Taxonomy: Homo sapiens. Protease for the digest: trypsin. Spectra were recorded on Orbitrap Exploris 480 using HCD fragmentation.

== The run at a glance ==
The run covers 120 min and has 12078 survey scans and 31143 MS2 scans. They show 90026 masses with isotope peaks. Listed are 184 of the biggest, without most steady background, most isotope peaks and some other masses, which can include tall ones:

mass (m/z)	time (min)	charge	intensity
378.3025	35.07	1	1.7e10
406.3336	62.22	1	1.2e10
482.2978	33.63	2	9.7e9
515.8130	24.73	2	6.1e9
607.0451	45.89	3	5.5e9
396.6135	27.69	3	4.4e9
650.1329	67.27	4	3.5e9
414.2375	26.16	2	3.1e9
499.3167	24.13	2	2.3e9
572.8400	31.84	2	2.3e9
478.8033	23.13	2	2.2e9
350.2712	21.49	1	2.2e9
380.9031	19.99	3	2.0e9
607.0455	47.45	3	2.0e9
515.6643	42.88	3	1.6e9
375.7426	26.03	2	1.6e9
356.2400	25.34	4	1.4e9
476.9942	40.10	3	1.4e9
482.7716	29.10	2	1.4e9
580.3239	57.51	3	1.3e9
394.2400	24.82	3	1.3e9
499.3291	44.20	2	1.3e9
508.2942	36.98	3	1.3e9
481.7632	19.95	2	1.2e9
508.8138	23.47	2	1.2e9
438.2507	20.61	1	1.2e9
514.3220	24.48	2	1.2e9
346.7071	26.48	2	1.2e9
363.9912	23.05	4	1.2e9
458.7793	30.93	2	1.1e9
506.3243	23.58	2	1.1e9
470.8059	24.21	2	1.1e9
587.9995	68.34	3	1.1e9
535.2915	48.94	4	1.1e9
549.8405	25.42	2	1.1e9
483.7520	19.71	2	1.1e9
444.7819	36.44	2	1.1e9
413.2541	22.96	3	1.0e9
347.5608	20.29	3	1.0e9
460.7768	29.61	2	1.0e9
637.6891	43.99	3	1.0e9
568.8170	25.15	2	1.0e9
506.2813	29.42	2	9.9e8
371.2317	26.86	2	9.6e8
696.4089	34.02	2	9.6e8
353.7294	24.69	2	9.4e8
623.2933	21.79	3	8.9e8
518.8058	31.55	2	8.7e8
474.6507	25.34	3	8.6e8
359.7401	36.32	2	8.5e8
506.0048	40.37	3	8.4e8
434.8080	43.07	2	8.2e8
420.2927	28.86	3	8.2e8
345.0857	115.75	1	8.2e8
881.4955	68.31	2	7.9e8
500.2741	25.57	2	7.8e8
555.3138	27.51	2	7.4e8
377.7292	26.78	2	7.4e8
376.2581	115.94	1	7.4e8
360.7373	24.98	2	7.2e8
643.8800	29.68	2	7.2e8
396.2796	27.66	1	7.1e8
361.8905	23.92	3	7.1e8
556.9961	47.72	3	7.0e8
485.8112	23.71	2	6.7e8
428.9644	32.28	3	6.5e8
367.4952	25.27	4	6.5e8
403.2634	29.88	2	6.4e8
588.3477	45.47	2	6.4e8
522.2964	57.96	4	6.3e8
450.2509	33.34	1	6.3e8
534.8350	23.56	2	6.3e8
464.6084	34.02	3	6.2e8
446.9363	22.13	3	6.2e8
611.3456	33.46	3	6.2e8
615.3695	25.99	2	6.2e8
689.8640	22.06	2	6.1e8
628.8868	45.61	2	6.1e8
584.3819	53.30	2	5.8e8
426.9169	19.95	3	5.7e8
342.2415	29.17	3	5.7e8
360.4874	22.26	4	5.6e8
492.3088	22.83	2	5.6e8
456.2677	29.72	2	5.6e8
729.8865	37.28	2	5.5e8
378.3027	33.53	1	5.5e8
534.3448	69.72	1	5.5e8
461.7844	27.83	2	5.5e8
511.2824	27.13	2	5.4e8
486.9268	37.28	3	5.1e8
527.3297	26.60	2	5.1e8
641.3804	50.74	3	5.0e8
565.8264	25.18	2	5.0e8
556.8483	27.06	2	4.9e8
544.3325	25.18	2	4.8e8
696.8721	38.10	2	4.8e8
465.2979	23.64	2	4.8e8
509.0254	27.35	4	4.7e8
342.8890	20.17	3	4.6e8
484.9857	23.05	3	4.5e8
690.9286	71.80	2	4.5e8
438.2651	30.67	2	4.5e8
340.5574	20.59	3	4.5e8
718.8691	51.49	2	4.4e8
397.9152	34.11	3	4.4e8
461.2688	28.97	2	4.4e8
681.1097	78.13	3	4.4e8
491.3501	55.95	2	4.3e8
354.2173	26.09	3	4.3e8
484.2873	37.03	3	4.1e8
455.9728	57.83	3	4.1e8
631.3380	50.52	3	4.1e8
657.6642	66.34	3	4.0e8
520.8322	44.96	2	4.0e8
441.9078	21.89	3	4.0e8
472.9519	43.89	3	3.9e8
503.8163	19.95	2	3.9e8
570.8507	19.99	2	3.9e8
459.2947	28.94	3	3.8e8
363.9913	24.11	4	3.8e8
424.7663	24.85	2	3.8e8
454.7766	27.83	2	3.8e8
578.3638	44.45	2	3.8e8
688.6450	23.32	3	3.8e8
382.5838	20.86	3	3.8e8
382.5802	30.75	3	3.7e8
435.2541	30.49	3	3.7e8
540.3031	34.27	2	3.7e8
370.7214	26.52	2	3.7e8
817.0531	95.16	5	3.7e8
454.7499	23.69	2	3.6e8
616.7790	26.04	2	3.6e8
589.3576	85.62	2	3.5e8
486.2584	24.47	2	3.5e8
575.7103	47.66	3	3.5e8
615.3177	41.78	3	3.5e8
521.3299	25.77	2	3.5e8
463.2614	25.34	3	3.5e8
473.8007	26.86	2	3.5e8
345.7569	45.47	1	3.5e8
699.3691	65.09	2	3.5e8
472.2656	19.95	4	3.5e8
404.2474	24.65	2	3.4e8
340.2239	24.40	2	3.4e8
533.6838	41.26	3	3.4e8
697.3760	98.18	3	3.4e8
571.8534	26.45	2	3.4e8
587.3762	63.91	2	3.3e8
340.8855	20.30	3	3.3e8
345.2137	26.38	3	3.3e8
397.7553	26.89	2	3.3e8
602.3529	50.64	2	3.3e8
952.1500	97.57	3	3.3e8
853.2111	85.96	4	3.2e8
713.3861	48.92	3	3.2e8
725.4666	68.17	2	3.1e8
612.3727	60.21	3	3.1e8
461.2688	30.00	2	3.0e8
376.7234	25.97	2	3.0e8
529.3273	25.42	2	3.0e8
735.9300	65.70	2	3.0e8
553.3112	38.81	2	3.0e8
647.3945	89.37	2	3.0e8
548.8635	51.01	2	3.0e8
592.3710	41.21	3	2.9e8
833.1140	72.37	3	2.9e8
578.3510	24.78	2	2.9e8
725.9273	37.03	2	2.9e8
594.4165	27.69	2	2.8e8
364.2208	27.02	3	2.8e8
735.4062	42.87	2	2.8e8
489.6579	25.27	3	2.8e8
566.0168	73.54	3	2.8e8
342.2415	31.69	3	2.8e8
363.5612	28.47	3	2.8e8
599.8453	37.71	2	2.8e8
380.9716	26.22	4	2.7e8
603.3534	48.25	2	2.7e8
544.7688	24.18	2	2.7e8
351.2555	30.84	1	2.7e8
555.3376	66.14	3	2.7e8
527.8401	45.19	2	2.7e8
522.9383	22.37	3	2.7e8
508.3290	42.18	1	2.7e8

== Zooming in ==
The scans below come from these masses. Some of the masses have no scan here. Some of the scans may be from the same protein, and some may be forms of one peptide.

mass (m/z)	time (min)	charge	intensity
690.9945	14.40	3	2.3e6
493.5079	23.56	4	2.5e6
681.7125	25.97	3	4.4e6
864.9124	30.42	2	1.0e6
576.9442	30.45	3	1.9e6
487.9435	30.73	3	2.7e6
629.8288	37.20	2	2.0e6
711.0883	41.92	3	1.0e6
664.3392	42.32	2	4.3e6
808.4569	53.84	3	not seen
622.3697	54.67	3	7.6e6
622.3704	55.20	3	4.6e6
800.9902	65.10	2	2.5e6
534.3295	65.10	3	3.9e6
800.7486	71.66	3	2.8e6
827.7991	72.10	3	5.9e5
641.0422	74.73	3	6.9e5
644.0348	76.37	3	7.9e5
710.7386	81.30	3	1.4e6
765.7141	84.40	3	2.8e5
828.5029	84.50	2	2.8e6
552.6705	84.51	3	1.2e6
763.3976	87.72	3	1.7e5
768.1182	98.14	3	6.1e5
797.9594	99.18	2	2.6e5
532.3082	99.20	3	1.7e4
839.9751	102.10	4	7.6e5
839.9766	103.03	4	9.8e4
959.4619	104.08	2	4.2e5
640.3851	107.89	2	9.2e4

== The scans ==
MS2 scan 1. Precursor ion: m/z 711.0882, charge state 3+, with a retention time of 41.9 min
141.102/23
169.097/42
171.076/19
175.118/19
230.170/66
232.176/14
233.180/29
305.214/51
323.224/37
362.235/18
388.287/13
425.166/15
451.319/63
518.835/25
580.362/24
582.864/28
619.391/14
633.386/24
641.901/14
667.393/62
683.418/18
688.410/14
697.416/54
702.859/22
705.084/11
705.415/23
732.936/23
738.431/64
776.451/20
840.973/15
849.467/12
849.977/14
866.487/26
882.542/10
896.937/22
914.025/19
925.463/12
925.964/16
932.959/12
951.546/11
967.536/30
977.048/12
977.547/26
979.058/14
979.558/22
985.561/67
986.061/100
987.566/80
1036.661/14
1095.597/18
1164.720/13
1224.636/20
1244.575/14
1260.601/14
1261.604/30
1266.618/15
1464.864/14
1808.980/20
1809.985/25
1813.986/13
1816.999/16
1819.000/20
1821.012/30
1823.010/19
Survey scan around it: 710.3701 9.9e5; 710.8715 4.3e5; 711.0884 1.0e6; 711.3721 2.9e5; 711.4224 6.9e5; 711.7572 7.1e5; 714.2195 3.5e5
Match: [TMTpro]-GK[TMTpro]IEQTQASEK[TMTpro]
P(correct): 99%
Ion assignments:
738.43,y4
451.32,y1
667.39,y3
697.42,b7(2+)
305.21,whole tag
967.54,y6
582.86,b5(2+)
866.49,y5
518.84,b4(2+)
580.36,y2
633.39,b6(2+)
705.42,precursor-NH3(3+)
732.94,b8(2+)
1224.64,y8
776.45,b9(2+)
1095.60,y7
362.24,b1
840.97,b10(2+)
1036.66,b4
1464.86,b8
688.41,b7-H2O(2+)
1164.72,b5
849.47,y5-NH3
705.08,precursor-H2O(3+)

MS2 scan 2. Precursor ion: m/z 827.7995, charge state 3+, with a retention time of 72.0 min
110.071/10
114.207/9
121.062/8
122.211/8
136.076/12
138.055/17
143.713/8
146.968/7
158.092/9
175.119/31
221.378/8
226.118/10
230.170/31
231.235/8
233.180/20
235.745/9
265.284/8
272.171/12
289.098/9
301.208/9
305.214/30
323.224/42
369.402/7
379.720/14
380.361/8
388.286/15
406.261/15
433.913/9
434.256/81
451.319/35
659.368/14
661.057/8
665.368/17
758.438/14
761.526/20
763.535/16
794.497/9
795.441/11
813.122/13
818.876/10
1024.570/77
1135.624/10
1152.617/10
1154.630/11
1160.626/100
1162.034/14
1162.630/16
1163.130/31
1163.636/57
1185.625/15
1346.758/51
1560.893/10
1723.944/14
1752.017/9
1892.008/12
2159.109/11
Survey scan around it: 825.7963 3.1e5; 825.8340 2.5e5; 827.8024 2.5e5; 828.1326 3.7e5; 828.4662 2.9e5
Match: [TMTpro]-EPQVYTLPPSRDELTK[TMTpro]
P(correct): 90%
Ion assignments:
434.26,b1
1024.57,y15(2+)
1346.76,y9
451.32,y1
305.21,whole tag
665.37,y9-NH3(2+)
406.26,a1
1723.94,y12
758.44,b4
659.37,b3
136.08,Y immonium
1560.89,y11
1135.62,b7
794.50,y4

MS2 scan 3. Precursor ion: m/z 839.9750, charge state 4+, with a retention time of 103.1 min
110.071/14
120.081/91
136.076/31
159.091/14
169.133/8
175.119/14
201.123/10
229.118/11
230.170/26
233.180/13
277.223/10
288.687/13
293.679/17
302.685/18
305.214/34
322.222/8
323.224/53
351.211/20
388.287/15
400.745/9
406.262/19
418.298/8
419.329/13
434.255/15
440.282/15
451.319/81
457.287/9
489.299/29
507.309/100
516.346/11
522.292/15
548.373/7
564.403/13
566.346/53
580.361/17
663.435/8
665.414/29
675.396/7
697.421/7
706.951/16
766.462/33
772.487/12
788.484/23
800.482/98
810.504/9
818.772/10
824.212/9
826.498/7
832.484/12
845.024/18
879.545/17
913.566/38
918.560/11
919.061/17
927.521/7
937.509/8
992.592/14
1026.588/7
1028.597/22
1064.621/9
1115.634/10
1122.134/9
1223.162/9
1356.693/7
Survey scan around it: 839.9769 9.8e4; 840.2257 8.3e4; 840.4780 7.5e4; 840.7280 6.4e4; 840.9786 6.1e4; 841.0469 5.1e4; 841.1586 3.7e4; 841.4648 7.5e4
Match: no confident match

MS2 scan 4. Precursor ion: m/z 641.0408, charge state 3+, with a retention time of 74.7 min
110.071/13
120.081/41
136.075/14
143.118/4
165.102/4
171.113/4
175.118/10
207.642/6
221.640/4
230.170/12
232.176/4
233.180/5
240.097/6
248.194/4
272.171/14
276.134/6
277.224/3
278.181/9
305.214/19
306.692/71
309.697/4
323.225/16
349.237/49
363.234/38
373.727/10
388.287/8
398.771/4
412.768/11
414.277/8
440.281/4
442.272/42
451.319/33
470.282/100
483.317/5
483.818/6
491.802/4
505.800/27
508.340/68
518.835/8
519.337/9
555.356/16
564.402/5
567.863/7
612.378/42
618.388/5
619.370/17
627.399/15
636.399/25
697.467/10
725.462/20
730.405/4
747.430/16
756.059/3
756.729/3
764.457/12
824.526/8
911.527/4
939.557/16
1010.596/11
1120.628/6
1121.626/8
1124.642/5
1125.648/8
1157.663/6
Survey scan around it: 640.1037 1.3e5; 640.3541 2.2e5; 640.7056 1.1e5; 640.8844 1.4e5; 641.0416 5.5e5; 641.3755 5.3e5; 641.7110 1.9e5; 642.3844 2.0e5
Match: [TMTpro]-HLGIVDAFQQGK[TMTpro]
P(correct): 99%
Ion assignments:
470.28,b6(2+)
306.69,b3(2+)
508.34,y2
442.27,b1
612.38,b3
120.08,F immonium
363.23,b4(2+)
451.32,y1
505.80,b7(2+)
636.40,y3
725.46,b4
305.21,whole tag
619.37,y3-NH3
747.43,y4-NH3
555.36,b2
939.56,b6
110.07,H immonium
764.46,y4
1010.60,b7
412.77,b5(2+)
697.47,a4
278.18,b2(2+)
824.53,b5
414.28,a1
276.13,FQ internal
1157.66,b8
618.39,y3-H2O
911.53,y5
171.11,LG internal
143.12,LG-CO internal
221.64,b1(2+)

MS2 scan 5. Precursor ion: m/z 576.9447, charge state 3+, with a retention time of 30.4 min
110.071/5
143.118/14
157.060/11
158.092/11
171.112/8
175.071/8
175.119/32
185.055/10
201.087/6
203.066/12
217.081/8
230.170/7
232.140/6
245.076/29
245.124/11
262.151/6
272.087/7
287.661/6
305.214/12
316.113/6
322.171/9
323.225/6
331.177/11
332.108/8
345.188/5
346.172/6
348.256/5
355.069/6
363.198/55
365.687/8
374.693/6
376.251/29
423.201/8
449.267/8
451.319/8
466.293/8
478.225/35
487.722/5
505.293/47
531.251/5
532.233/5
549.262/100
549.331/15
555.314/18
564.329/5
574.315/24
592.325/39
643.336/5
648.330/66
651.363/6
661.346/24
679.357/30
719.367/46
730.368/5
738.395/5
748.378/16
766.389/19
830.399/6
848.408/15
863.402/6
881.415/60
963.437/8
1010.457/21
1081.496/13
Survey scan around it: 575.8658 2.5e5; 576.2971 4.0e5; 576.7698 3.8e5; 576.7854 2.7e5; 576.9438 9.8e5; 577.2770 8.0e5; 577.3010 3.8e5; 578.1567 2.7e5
Match: [TMTpro]-AESSSDEAVADTSR
P(correct): 99%
Ion assignments:
549.26,y5
648.33,y6
881.42,b6
363.20,y3
505.29,b2
719.37,y7
592.33,b3
478.23,y4
175.12,y1
679.36,b4
376.25,b1
245.08,DE internal
661.35,b4-H2O
574.32,b3-H2O
1010.46,b7
766.39,b5
748.38,b5-H2O
848.41,y8
143.12,AV-CO internal
1081.50,b8
203.07,SD internal
305.21,whole tag
158.09,y1-NH3
157.06,SS-H2O internal
245.12,y2-NH3
185.06,SD-H2O internal
332.11,SDE internal
175.07,SS internal
171.11,AV internal
963.44,y9
217.08,ES internal
346.17,y3-NH3
651.36,a4
201.09,EA internal
262.15,y2
830.40,y8-H2O
316.11,DEA internal
863.40,b6-H2O
564.33,a3
348.26,a1
532.23,y5-NH3
531.25,y5-H2O
738.40,a5
345.19,y3-H2O

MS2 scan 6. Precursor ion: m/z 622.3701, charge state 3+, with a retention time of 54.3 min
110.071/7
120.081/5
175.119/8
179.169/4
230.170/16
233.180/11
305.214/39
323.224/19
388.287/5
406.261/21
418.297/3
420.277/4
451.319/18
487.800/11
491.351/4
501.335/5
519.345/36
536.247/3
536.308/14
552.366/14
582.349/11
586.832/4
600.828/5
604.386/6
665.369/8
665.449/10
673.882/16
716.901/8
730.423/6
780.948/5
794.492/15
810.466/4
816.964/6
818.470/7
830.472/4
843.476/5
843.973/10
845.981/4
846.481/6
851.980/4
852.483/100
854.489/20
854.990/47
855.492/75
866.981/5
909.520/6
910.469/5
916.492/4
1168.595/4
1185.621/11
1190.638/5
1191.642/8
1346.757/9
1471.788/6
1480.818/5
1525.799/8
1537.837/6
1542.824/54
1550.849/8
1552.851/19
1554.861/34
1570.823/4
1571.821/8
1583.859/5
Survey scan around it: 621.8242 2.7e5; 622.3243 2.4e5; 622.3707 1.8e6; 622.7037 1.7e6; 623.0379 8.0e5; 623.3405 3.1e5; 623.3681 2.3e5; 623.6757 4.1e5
Against scan 2, the neutral mass is about 616.29 Da lighter. Shared peaks include scan 2's y1, y4 and y9. Shifted by that mass: that scan's b7 to 519.35 (b2 here).
Match: [TMTpro]-TLPPSRDELTK[TMTpro]
P(correct): 99%
Ion assignments:
305.21,whole tag
519.35,b2
406.26,b1
451.32,y1
673.88,y9(2+)
794.49,y4
552.37,y2
536.31,b7(2+)
665.45,y3
1346.76,y9
665.37,y9-NH3(2+)
730.42,y10(2+)
909.52,y5
600.83,b8(2+)
501.34,b2-H2O
491.35,a2

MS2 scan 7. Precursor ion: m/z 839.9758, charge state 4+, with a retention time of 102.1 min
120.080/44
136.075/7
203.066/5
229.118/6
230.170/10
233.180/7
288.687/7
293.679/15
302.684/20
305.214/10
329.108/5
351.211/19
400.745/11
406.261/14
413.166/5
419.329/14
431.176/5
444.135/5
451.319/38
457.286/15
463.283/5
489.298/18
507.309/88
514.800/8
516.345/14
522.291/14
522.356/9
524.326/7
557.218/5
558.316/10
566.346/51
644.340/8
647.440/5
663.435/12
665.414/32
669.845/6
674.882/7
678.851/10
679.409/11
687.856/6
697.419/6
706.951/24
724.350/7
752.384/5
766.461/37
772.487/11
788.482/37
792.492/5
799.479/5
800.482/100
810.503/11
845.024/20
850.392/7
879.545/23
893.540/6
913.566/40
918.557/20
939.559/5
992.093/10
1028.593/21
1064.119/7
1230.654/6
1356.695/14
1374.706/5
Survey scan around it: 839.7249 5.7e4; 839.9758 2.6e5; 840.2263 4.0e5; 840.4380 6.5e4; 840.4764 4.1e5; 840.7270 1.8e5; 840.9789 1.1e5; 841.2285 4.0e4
Match: unknown

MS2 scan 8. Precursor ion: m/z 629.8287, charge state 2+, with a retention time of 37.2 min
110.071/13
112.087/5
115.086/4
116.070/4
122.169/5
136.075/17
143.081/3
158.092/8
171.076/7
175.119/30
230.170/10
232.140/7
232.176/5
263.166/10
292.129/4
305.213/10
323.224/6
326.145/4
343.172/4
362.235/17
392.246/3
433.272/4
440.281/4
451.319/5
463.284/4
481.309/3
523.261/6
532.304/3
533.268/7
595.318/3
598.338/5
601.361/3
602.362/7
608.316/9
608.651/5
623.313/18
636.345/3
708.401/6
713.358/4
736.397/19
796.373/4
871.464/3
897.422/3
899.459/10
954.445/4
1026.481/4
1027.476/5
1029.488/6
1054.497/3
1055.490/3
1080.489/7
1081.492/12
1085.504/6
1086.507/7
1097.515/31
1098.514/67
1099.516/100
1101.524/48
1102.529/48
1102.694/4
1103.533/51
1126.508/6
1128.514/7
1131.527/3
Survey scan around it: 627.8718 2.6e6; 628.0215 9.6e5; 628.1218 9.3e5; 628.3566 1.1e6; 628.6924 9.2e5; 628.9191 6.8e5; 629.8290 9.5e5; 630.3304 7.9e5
Match: [TMTpro]-GTC[Carbamidomethyl]IYQGR
P(correct): 99%
Ion assignments:
175.12,y1
736.40,b4
623.31,b3
136.08,Y immonium
362.24,b1
899.46,b5
305.21,whole tag
158.09,y1-NH3
232.14,y2
708.40,a4
523.26,y4
112.09,R-NH3 immonium
463.28,b2
796.37,y6
343.17,y3-NH3
595.32,a3
897.42,y7
636.35,y5
871.46,a5

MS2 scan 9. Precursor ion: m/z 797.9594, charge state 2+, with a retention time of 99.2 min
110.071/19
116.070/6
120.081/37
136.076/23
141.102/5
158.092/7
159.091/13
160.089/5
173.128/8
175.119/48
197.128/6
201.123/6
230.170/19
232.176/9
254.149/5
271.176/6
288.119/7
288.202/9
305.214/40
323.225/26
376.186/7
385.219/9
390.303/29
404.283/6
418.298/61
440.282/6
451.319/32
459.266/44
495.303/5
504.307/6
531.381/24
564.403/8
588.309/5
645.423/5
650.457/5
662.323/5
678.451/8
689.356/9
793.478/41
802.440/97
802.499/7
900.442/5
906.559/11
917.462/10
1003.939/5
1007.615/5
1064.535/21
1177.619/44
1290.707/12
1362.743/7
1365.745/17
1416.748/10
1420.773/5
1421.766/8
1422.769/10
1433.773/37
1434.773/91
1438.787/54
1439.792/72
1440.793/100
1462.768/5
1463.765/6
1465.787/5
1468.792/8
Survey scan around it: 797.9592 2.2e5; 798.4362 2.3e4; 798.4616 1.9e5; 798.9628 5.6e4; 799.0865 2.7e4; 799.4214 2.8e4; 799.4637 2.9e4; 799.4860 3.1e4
Match: [TMTpro]-IIFDITEGNLR
P(correct): 99%
Ion assignments:
802.44,y7
418.30,b1
175.12,y1
1177.62,y10
459.27,y4
793.48,b4
305.21,whole tag
120.08,F immonium
390.30,a1
531.38,b2
1064.54,y9
906.56,b5
917.46,y8
288.20,y2
385.22,y3-NH3
689.36,y6
678.45,b3
288.12,TEG internal
376.19,IFD internal
158.09,y1-NH3
271.18,y2-NH3
588.31,y5
1007.62,b6
650.46,a3
900.44,y8-NH3

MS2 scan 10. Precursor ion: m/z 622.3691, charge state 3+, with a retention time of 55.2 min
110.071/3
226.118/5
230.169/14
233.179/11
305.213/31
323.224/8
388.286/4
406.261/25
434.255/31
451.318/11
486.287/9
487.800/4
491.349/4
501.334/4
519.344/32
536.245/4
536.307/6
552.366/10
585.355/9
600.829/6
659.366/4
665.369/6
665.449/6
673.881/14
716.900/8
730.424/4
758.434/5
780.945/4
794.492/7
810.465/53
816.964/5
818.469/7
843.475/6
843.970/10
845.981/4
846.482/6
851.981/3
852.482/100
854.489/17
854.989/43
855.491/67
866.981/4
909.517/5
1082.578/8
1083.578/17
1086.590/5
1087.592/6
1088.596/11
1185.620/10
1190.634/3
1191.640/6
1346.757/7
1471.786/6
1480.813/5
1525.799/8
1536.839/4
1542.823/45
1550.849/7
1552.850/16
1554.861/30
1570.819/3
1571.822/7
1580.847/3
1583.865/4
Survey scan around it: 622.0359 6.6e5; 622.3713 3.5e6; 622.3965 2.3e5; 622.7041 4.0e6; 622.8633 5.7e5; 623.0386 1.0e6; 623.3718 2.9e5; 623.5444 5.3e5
The same precursor as scan 6. The peaks in common include scan 6's y1, y2, y3, y4, y5, y9, y9(2+) and y10(2+).
Match: [TMTpro]-TLPPSRDELTK[TMTpro]
P(correct): 99%
Ion assignments:
519.34,b2
305.21,whole tag
406.26,b1
673.88,y9(2+)
451.32,y1
552.37,y2
1346.76,y9
794.49,y4
600.83,b8(2+)
665.45,y3
536.31,b7(2+)
665.37,y9-NH3(2+)
909.52,y5
730.42,y10(2+)
501.33,b2-H2O
491.35,a2

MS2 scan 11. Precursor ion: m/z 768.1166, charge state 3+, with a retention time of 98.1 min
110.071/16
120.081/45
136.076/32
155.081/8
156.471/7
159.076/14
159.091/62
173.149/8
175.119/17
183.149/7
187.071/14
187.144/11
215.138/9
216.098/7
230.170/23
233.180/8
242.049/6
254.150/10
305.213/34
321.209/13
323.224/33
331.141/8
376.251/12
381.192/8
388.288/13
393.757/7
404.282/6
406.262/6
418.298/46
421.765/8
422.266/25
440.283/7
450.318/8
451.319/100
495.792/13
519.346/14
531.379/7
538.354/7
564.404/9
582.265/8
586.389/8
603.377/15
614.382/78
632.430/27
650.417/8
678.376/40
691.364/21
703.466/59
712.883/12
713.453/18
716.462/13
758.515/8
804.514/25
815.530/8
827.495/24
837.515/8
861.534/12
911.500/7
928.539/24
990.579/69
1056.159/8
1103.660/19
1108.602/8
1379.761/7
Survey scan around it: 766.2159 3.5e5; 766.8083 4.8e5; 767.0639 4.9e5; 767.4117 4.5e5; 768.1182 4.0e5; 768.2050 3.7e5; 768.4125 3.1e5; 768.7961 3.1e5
Match: [TMTpro]-TILATGELGTLTNVYK[TMTpro]
P(correct): 99%
Ion assignments:
451.32,y1
614.38,y2
990.58,b7
703.47,b4
305.21,whole tag
136.08,Y immonium
632.43,b3
804.51,b5
827.50,y4
928.54,y5
1103.66,b8
713.45,y3
159.08,TG internal
187.07,GE internal
519.35,b2
861.53,b6
187.14,TL-CO internal
215.14,TL internal
216.10,TN internal
406.26,b1

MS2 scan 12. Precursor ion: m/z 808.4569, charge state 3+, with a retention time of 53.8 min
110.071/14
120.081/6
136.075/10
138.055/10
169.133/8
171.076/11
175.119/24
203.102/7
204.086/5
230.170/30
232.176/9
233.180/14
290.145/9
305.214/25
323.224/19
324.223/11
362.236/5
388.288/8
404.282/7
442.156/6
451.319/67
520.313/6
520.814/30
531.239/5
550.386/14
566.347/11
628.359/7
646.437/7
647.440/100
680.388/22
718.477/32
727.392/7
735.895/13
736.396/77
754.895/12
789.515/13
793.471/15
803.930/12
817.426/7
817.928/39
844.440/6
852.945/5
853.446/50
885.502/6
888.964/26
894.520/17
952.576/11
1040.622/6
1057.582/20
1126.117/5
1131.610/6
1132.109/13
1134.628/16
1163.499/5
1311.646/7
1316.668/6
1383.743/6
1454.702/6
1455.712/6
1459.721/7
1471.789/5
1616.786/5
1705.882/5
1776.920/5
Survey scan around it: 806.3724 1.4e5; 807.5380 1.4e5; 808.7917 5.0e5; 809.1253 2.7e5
Match: [TMTpro]-SK[TMTpro]TDGGTTDYAAPVK[TMTpro]
P(correct): 99%
Ion assignments:
647.44,y3
736.40,b9(2+)
451.32,y1
853.45,b11(2+)
817.93,b10(2+)
718.48,y4
520.81,b4(2+)
888.96,b12(2+)
305.21,whole tag
550.39,y2
789.52,y5
324.22,y3(2+)
952.58,y6
136.08,Y immonium
727.39,b9-H2O(2+)
628.36,b7(2+)
203.10,TT internal
1040.62,b4
844.44,b11-H2O(2+)
1383.74,y11
1471.79,b9
1705.88,b11
1776.92,b12

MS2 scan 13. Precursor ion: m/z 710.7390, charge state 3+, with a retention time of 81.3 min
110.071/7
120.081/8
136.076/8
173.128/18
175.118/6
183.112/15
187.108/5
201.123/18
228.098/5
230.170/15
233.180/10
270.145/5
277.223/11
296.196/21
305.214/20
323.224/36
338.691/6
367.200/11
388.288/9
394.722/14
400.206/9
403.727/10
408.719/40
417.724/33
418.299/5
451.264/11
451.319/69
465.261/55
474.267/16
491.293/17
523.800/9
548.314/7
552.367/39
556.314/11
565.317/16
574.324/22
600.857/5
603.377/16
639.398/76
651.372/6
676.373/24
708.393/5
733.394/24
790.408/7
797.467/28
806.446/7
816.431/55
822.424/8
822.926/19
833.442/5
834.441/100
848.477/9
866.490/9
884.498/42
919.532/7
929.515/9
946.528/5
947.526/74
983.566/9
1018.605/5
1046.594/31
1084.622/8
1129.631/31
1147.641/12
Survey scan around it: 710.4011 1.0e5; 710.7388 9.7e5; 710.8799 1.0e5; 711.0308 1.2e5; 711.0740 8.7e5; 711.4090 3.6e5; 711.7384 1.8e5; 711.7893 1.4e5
Match: [TMTpro]-WGQGTLVTVSSASTK[TMTpro]
P(correct): 99%
Ion assignments:
834.44,b5
639.40,y3
947.53,b6
451.32,y1
816.43,b5-H2O
884.50,y6
552.37,y2
1129.63,b8-H2O
1046.59,b7
797.47,y5
676.37,b3
733.39,b4
305.21,whole tag
201.12,VT internal
173.13,VT-CO internal
491.29,b1
183.11,VT-H2O internal
1147.64,b8
929.52,b6-H2O
983.57,y7
866.49,y6-H2O
1084.62,y8
806.45,a5
548.31,b2
919.53,a6
1018.61,a7
187.11,VS internal

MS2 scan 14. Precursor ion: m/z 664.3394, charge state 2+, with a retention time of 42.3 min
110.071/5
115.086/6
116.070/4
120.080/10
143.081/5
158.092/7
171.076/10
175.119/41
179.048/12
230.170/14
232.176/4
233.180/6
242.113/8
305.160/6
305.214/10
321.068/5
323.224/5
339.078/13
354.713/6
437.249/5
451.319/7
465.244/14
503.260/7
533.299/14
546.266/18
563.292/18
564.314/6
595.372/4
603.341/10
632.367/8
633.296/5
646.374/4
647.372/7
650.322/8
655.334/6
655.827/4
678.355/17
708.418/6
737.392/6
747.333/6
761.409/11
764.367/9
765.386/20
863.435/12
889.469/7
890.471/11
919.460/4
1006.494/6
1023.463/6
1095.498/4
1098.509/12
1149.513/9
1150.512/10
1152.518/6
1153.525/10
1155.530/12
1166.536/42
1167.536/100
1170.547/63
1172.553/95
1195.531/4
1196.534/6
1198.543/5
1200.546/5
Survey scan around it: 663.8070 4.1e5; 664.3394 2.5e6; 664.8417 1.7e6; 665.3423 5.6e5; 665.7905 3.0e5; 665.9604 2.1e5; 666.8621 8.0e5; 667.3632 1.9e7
Match: [TMTpro]-C[Carbamidomethyl]VNSPGSFR
P(correct): 99%
Ion assignments:
175.12,y1
765.39,b4
546.27,y5-NH3
563.29,y5
678.36,b3
465.24,b1
863.44,y8
120.08,F immonium
305.21,whole tag
764.37,y7
650.32,y6
242.11,SPG internal
158.09,y1-NH3
1006.49,b7
737.39,a4
564.31,b2
655.33,precursor-H2O(2+)
747.33,y7-NH3
305.16,y2-NH3
437.25,a1
633.30,y6-NH3
919.46,b6
655.83,precursor-NH3(2+)

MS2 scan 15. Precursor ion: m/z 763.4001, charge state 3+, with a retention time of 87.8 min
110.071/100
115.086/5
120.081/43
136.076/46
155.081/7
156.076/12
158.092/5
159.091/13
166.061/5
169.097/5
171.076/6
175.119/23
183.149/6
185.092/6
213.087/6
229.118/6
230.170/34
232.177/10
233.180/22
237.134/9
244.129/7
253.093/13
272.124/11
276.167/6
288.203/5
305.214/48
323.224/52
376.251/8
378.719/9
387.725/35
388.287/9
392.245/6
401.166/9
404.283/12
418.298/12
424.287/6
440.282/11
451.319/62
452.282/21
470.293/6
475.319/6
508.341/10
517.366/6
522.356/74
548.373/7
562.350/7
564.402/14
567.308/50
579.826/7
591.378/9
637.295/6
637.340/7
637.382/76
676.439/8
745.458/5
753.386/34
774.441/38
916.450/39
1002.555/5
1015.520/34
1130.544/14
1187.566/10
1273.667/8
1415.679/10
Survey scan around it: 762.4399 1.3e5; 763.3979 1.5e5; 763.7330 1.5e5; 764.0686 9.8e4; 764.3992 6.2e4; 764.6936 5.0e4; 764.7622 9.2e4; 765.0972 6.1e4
Match: [TMTpro]-FN[Deamidated]WYVDGVEVHN[Deamidated]AK[TMTpro]
P(correct): 99%
Ion assignments:
110.07,H immonium
637.38,y3
522.36,y2
451.32,y1
567.31,b2
305.21,whole tag
136.08,Y immonium
120.08,F immonium
916.45,b4
774.44,y4
387.73,y4(2+)
753.39,b3
1015.52,b5
452.28,b1
1130.54,b6
159.09,W immonium
253.09,HN[Deamidated] internal
272.12,VDG internal
1415.68,b9
1187.57,b7
237.13,VH internal
401.17,DGVE internal
1273.67,y9
579.83,y8(2+)
637.34,y9(2+)
424.29,a1
229.12,VE internal
1002.56,y6

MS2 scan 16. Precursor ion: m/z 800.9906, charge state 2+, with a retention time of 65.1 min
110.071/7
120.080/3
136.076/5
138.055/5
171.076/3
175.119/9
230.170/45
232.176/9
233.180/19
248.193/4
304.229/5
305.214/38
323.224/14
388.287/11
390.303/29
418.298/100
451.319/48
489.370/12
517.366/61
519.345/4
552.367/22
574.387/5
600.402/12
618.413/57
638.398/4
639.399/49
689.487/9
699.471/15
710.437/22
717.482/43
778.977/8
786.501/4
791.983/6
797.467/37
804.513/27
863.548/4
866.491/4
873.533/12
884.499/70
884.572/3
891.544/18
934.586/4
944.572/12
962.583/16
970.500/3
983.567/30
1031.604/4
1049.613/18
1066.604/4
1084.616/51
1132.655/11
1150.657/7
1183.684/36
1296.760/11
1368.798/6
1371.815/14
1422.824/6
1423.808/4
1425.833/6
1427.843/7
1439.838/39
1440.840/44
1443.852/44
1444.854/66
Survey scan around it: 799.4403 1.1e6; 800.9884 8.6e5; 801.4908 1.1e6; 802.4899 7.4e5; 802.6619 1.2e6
Against scan 13, this peptide measures about 529.23 Da lighter. The peaks in common include scan 13's y1, y2, y3, y5, y6, y7 and y8. Moved by the same mass: scan 13's b6 to 418.30 (b1 here), b7 to 517.37 (b2 here), b8 to 618.41 (b3 here).
Match: [TMTpro]-LVTVSSASTK[TMTpro]
P(correct): 99%
Ion assignments:
418.30,b1
884.50,y6
517.37,b2
618.41,b3
1084.62,y8
639.40,y3
451.32,y1
717.48,b4
305.21,whole tag
797.47,y5
1183.68,y9
983.57,y7
390.30,a1
804.51,b5
552.37,y2
710.44,y4
1049.61,b8
891.54,b6
962.58,b7
699.47,b4-H2O
600.40,b3-H2O
873.53,b6-H2O
944.57,b7-H2O
489.37,a2
1132.66,b9-H2O
689.49,a4
1150.66,b9
791.98,precursor-H2O(2+)
1031.60,b8-H2O
1066.60,y8-H2O
866.49,y6-H2O
786.50,b5-H2O
934.59,a7
863.55,a6

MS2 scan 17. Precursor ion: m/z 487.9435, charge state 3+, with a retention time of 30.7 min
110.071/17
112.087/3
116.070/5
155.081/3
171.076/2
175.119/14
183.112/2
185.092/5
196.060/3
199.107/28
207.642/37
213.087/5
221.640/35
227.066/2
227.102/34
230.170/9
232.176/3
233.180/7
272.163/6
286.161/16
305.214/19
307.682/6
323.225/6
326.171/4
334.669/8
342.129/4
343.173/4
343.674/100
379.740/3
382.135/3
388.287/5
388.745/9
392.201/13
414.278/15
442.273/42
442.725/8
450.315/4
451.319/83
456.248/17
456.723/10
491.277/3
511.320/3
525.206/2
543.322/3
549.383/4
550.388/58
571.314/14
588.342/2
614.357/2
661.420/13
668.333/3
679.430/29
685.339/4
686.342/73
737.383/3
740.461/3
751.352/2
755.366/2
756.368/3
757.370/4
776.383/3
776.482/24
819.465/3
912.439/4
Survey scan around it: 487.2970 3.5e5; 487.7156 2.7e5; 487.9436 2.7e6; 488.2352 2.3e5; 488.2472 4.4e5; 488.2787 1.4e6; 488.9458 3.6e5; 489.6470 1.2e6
Match: [TMTpro]-HEDPEVK[TMTpro]
P(correct): 99%
Ion assignments:
343.67,b3(2+)
451.32,y1
686.34,b3
550.39,y2
442.27,b1
221.64,b1(2+)
227.10,PE internal
679.43,y3
199.11,PE-CO internal
776.48,y4
305.21,whole tag
110.07,H immonium
286.16,b2(2+)
414.28,a1
571.31,b2
392.20,b4(2+)
661.42,y3-H2O
456.72,b5(2+)
388.75,y4(2+)
334.67,b3-H2O(2+)
185.09,DP-CO internal
213.09,DP internal
342.13,EDP internal
912.44,b5
326.17,PEV internal
379.74,y4-H2O(2+)
668.33,b3-H2O
543.32,a2

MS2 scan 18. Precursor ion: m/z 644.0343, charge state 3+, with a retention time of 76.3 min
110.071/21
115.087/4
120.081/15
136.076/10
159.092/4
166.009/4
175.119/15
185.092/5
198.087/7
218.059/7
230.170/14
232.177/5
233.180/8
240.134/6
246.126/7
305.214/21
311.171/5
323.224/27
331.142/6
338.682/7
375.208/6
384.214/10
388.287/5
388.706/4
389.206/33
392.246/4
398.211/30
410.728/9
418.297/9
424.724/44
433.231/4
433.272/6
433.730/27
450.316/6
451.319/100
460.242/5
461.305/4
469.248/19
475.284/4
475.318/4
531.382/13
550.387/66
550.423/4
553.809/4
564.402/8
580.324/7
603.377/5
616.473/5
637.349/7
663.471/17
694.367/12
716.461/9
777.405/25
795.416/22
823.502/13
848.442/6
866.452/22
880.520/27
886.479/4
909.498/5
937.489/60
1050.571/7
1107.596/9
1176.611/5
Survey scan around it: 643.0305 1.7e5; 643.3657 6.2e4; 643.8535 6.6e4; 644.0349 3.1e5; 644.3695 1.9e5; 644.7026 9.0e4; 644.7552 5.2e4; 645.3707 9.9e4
Match: [TMTpro]-STSGGTAALGC[Carbamidomethyl]LVK[TMTpro]
P(correct): 99%
Ion assignments:
451.32,y1
550.39,y2
937.49,b8
880.52,y5
777.41,b6-H2O
795.42,b6
866.45,b7
305.21,whole tag
663.47,y3
823.50,y4
694.37,b5
1107.60,b10
637.35,b4
580.32,b3
218.06,GC[Carbamidomethyl] internal
1050.57,b9
331.14,LGC[Carbamidomethyl] internal
848.44,b7-H2O
909.50,a8
475.28,b2-H2O
392.25,b1

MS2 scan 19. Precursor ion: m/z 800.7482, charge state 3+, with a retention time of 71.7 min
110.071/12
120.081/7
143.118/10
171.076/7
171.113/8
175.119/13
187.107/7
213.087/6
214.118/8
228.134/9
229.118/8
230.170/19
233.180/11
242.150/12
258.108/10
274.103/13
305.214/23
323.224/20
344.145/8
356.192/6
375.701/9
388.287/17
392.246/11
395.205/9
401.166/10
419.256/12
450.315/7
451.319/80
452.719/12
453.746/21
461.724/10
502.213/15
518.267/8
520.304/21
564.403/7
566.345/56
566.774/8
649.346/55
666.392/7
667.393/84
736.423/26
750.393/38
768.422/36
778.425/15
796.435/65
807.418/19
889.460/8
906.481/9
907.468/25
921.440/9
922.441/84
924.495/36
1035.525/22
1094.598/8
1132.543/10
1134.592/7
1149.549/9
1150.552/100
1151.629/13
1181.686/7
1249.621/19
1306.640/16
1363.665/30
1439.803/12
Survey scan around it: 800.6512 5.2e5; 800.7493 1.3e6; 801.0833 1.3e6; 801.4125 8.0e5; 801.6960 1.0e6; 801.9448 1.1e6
Match: [TMTpro]-SQETGDLDVGGLQETDK[TMTpro]
P(correct): 99%
Ion assignments:
1150.55,b8
667.39,y3
922.44,b6
451.32,y1
796.44,y4
566.35,y2
649.35,b3
750.39,b4
924.50,y5
1363.67,b11
907.47,y5-NH3
305.21,whole tag
1035.53,b7
453.75,y5-H2O(2+)
520.30,b2
1249.62,b9
807.42,b5
1306.64,b10
778.43,y4-H2O
274.10,TGD internal
1151.63,y8
242.15,LQ internal
392.25,b1
258.11,QE internal
401.17,GDLD internal
1132.54,b8-H2O
143.12,GL-CO internal
228.13,GGL internal
906.48,y5-H2O
1094.60,y7
229.12,DL internal
214.12,VGG internal
344.15,DLD internal
171.11,GL internal
1134.59,y8-NH3
356.19,GGLQ internal

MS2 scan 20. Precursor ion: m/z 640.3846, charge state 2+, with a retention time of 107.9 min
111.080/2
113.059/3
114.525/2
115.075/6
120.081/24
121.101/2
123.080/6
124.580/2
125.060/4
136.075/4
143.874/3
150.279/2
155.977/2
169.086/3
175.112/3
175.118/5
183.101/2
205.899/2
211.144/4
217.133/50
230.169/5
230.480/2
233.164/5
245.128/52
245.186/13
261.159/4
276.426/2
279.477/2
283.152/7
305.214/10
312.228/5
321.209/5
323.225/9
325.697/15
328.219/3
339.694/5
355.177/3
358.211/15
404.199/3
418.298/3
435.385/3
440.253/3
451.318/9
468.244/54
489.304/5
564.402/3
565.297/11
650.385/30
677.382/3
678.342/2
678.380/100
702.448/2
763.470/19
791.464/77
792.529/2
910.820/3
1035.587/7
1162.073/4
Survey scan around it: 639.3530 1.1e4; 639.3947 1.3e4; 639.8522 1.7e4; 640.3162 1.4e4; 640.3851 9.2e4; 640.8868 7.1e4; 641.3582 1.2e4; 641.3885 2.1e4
Match: [TMTpro]-M[Dioxidation]PIIPFLL
P(correct): 90%
Ion assignments:
678.38,b3
791.46,b4
468.24,b1
245.13,PF internal
217.13,PF-CO internal
650.39,a3
120.08,F immonium
763.47,a4
358.21,IPF internal
245.19,y2
565.30,b2
305.21,whole tag
1035.59,b6
233.16,FL-CO internal
489.30,y4
261.16,FL internal
211.14,PI internal
440.25,a1

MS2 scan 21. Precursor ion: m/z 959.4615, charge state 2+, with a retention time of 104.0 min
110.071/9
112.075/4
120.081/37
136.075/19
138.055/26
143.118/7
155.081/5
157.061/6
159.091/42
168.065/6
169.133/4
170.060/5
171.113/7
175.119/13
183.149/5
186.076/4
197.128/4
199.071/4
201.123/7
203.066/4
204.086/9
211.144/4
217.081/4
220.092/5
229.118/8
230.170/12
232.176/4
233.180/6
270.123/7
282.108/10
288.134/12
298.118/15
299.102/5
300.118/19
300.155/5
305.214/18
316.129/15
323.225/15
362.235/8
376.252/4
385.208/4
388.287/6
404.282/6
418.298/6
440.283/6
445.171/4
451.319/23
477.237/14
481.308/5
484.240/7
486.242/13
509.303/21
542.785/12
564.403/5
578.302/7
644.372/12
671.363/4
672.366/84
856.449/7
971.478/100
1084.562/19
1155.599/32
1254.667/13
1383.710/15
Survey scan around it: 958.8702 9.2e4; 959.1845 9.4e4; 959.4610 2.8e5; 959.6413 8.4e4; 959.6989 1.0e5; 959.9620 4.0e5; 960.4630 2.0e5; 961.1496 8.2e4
Match: [TMTpro]-GFYPSDIAVEWESN
P(correct): 99%
Ion assignments:
971.48,b6
672.37,b3
159.09,W immonium
120.08,F immonium
1155.60,b8
509.30,b2
1084.56,b7
136.08,Y immonium
300.12,PSD internal
305.21,whole tag
316.13,EW internal
1383.71,b10
298.12,EW-H2O internal
1254.67,b9
288.13,EW-CO internal
644.37,a3
282.11,PSD-H2O internal
229.12,DI internal
362.24,b1
856.45,b5
484.24,PSDIA internal
171.11,AV internal
143.12,AV-CO internal
201.12,DI-CO internal
220.09,y2
300.16,DIA internal
481.31,a2
445.17,EWE internal
217.08,ES internal
199.07,ES-H2O internal
203.07,y2-NH3

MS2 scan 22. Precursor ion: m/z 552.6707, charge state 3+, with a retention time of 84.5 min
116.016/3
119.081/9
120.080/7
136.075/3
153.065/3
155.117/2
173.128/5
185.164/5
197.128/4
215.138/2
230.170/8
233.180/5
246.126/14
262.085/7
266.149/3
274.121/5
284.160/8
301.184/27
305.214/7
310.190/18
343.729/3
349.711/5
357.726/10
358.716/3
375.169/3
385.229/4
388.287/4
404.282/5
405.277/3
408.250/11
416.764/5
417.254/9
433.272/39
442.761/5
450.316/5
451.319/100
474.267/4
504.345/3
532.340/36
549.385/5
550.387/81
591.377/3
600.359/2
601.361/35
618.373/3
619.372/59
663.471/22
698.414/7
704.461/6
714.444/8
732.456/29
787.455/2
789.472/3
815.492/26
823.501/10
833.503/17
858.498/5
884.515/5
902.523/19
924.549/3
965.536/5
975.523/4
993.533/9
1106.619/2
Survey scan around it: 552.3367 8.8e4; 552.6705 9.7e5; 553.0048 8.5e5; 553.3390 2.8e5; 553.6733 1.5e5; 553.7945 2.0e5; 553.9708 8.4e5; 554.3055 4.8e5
Match: [TMTpro]-QVSLTC[Carbamidomethyl]LVK[TMTpro]
P(correct): 99%
Ion assignments:
451.32,y1
550.39,y2
619.37,b3
433.27,b1
532.34,b2
601.36,b3-H2O
732.46,b4
815.49,b5-H2O
663.47,y3
833.50,b5
246.13,C[Carbamidomethyl]L-CO internal
823.50,y4
993.53,b6
714.44,b4-H2O
305.21,whole tag
262.09,TC[Carbamidomethyl] internal
704.46,a4
274.12,C[Carbamidomethyl]L internal
965.54,a6
975.52,b6-H2O
197.13,LT-H2O internal
375.17,LTC[Carbamidomethyl] internal
924.55,y5
405.28,a1
504.35,a2
591.38,a3
215.14,LT internal
1106.62,b7

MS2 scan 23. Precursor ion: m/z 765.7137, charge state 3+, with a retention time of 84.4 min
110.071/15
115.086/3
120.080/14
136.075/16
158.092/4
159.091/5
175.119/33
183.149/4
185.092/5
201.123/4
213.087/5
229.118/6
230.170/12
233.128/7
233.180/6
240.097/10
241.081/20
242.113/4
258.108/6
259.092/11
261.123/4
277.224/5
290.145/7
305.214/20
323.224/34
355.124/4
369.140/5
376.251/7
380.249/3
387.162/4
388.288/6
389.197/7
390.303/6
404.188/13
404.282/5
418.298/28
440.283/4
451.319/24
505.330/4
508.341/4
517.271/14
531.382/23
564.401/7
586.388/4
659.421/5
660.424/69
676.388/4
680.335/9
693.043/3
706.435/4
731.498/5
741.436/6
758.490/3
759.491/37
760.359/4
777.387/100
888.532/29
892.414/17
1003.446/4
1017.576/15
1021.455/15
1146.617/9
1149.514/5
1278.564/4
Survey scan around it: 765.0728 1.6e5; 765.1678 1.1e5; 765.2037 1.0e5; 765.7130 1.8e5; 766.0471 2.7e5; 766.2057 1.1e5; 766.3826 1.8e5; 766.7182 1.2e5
Match: [TMTpro]-IIEVEEEQEDPYLNDR
P(correct): 99%
Ion assignments:
777.39,y6
660.42,b3
759.49,b4
175.12,y1
888.53,b5
418.30,b1
531.38,b2
241.08,EE-H2O internal
305.21,whole tag
892.41,y7
136.08,Y immonium
1021.46,y8
1017.58,b6
517.27,y4
404.19,y3
259.09,EE internal
240.10,EQ-H2O internal
1146.62,b7
680.34,y5
389.20,y6(2+)
233.13,PY-CO internal
290.15,y2
258.11,EQ internal
229.12,EV internal
390.30,a1
1149.51,y9
731.50,a4
185.09,DP-CO internal
213.09,DP internal
158.09,y1-NH3
1003.45,y8-H2O
261.12,PY internal
201.12,EV-CO internal
387.16,y3-NH3
760.36,y6-NH3
1278.56,y10

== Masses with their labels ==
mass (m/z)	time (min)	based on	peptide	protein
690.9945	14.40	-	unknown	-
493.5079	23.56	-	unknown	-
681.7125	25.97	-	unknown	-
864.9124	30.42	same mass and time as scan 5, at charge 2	[TMTpro]-AESSSDEAVADTSR	LAMA4
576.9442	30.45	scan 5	[TMTpro]-AESSSDEAVADTSR	LAMA4
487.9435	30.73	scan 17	[TMTpro]-HEDPEVK[TMTpro]	Immunoglobulin gamma-1 heavy chain (P0DOX5) (or a close relative)
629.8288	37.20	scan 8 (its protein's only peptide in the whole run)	[TMTpro]-GTC[Carbamidomethyl]IYQGR	DEFA3 (or a close relative) (rests on one peptide)
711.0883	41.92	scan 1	[TMTpro]-GK[TMTpro]IEQTQASEK[TMTpro]	LAMA4
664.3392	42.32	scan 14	[TMTpro]-C[Carbamidomethyl]VNSPGSFR	FBLN1
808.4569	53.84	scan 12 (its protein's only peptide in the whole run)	[TMTpro]-SK[TMTpro]TDGGTTDYAAPVK[TMTpro]	IGHV3-15 (rests on one peptide)
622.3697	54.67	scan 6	[TMTpro]-TLPPSRDELTK[TMTpro]	Immunoglobulin gamma-1 heavy chain (P0DOX5) (or a close relative)
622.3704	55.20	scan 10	[TMTpro]-TLPPSRDELTK[TMTpro]	Immunoglobulin gamma-1 heavy chain (P0DOX5) (or a close relative)
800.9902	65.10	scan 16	[TMTpro]-LVTVSSASTK[TMTpro]	Immunoglobulin gamma-1 heavy chain (P0DOX5)
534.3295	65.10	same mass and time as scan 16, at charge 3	[TMTpro]-LVTVSSASTK[TMTpro]	Immunoglobulin gamma-1 heavy chain (P0DOX5)
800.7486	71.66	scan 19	[TMTpro]-SQETGDLDVGGLQETDK[TMTpro]	FBLN1
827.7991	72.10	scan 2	[TMTpro]-EPQVYTLPPSRDELTK[TMTpro]	Immunoglobulin gamma-1 heavy chain (P0DOX5) (or a close relative)
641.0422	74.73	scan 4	[TMTpro]-HLGIVDAFQQGK[TMTpro]	SERPINB9
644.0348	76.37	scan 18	[TMTpro]-STSGGTAALGC[Carbamidomethyl]LVK[TMTpro]	Immunoglobulin gamma-1 heavy chain (P0DOX5) (or a close relative)
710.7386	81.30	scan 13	[TMTpro]-WGQGTLVTVSSASTK[TMTpro]	Immunoglobulin gamma-1 heavy chain (P0DOX5)
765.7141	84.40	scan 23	[TMTpro]-IIEVEEEQEDPYLNDR	FBLN1
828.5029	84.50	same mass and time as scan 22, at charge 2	[TMTpro]-QVSLTC[Carbamidomethyl]LVK[TMTpro]	Immunoglobulin gamma-1 heavy chain (P0DOX5) (or a close relative)
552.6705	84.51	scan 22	[TMTpro]-QVSLTC[Carbamidomethyl]LVK[TMTpro]	Immunoglobulin gamma-1 heavy chain (P0DOX5) (or a close relative)
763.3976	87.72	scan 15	[TMTpro]-FN[Deamidated]WYVDGVEVHN[Deamidated]AK[TMTpro]	Immunoglobulin gamma-1 heavy chain (P0DOX5) (or a close relative)
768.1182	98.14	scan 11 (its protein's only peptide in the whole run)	[TMTpro]-TILATGELGTLTNVYK[TMTpro]	DERA (rests on one peptide)
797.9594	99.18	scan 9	[TMTpro]-IIFDITEGNLR	FBLN1
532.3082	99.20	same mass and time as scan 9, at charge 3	[TMTpro]-IIFDITEGNLR	FBLN1
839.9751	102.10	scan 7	unknown	-
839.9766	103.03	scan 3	unknown	-
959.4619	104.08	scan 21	[TMTpro]-GFYPSDIAVEWESN	Immunoglobulin gamma-1 heavy chain (P0DOX5) (or a close relative)
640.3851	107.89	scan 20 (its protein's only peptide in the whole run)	[TMTpro]-M[Dioxidation]PIIPFLL	TECR (rests on one peptide)

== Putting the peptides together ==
- Scans 1 and 5: 2 peptides of Laminin subunit alpha-4 (LAMA4, Q16363). These scans cover residues 683-696 and 1341-1351 of its 1823 residues.
- Scans 2, 6, 10, 13, 15, 16, 17, 18, 21 and 22: 9 peptides of Immunoglobulin gamma-1 heavy chain (P0DOX5). These scans cover residues 109-123, 136-149, 270-290, 347-362 and 364-386 of its 449 residues. 7 of the peptides could also come from a close relative.
- Scans 9, 14, 19 and 23: 4 peptides of Fibulin-1 (FBLN1, P23142). These scans cover residues 147-179, 373-381 and 632-642 of its 703 residues.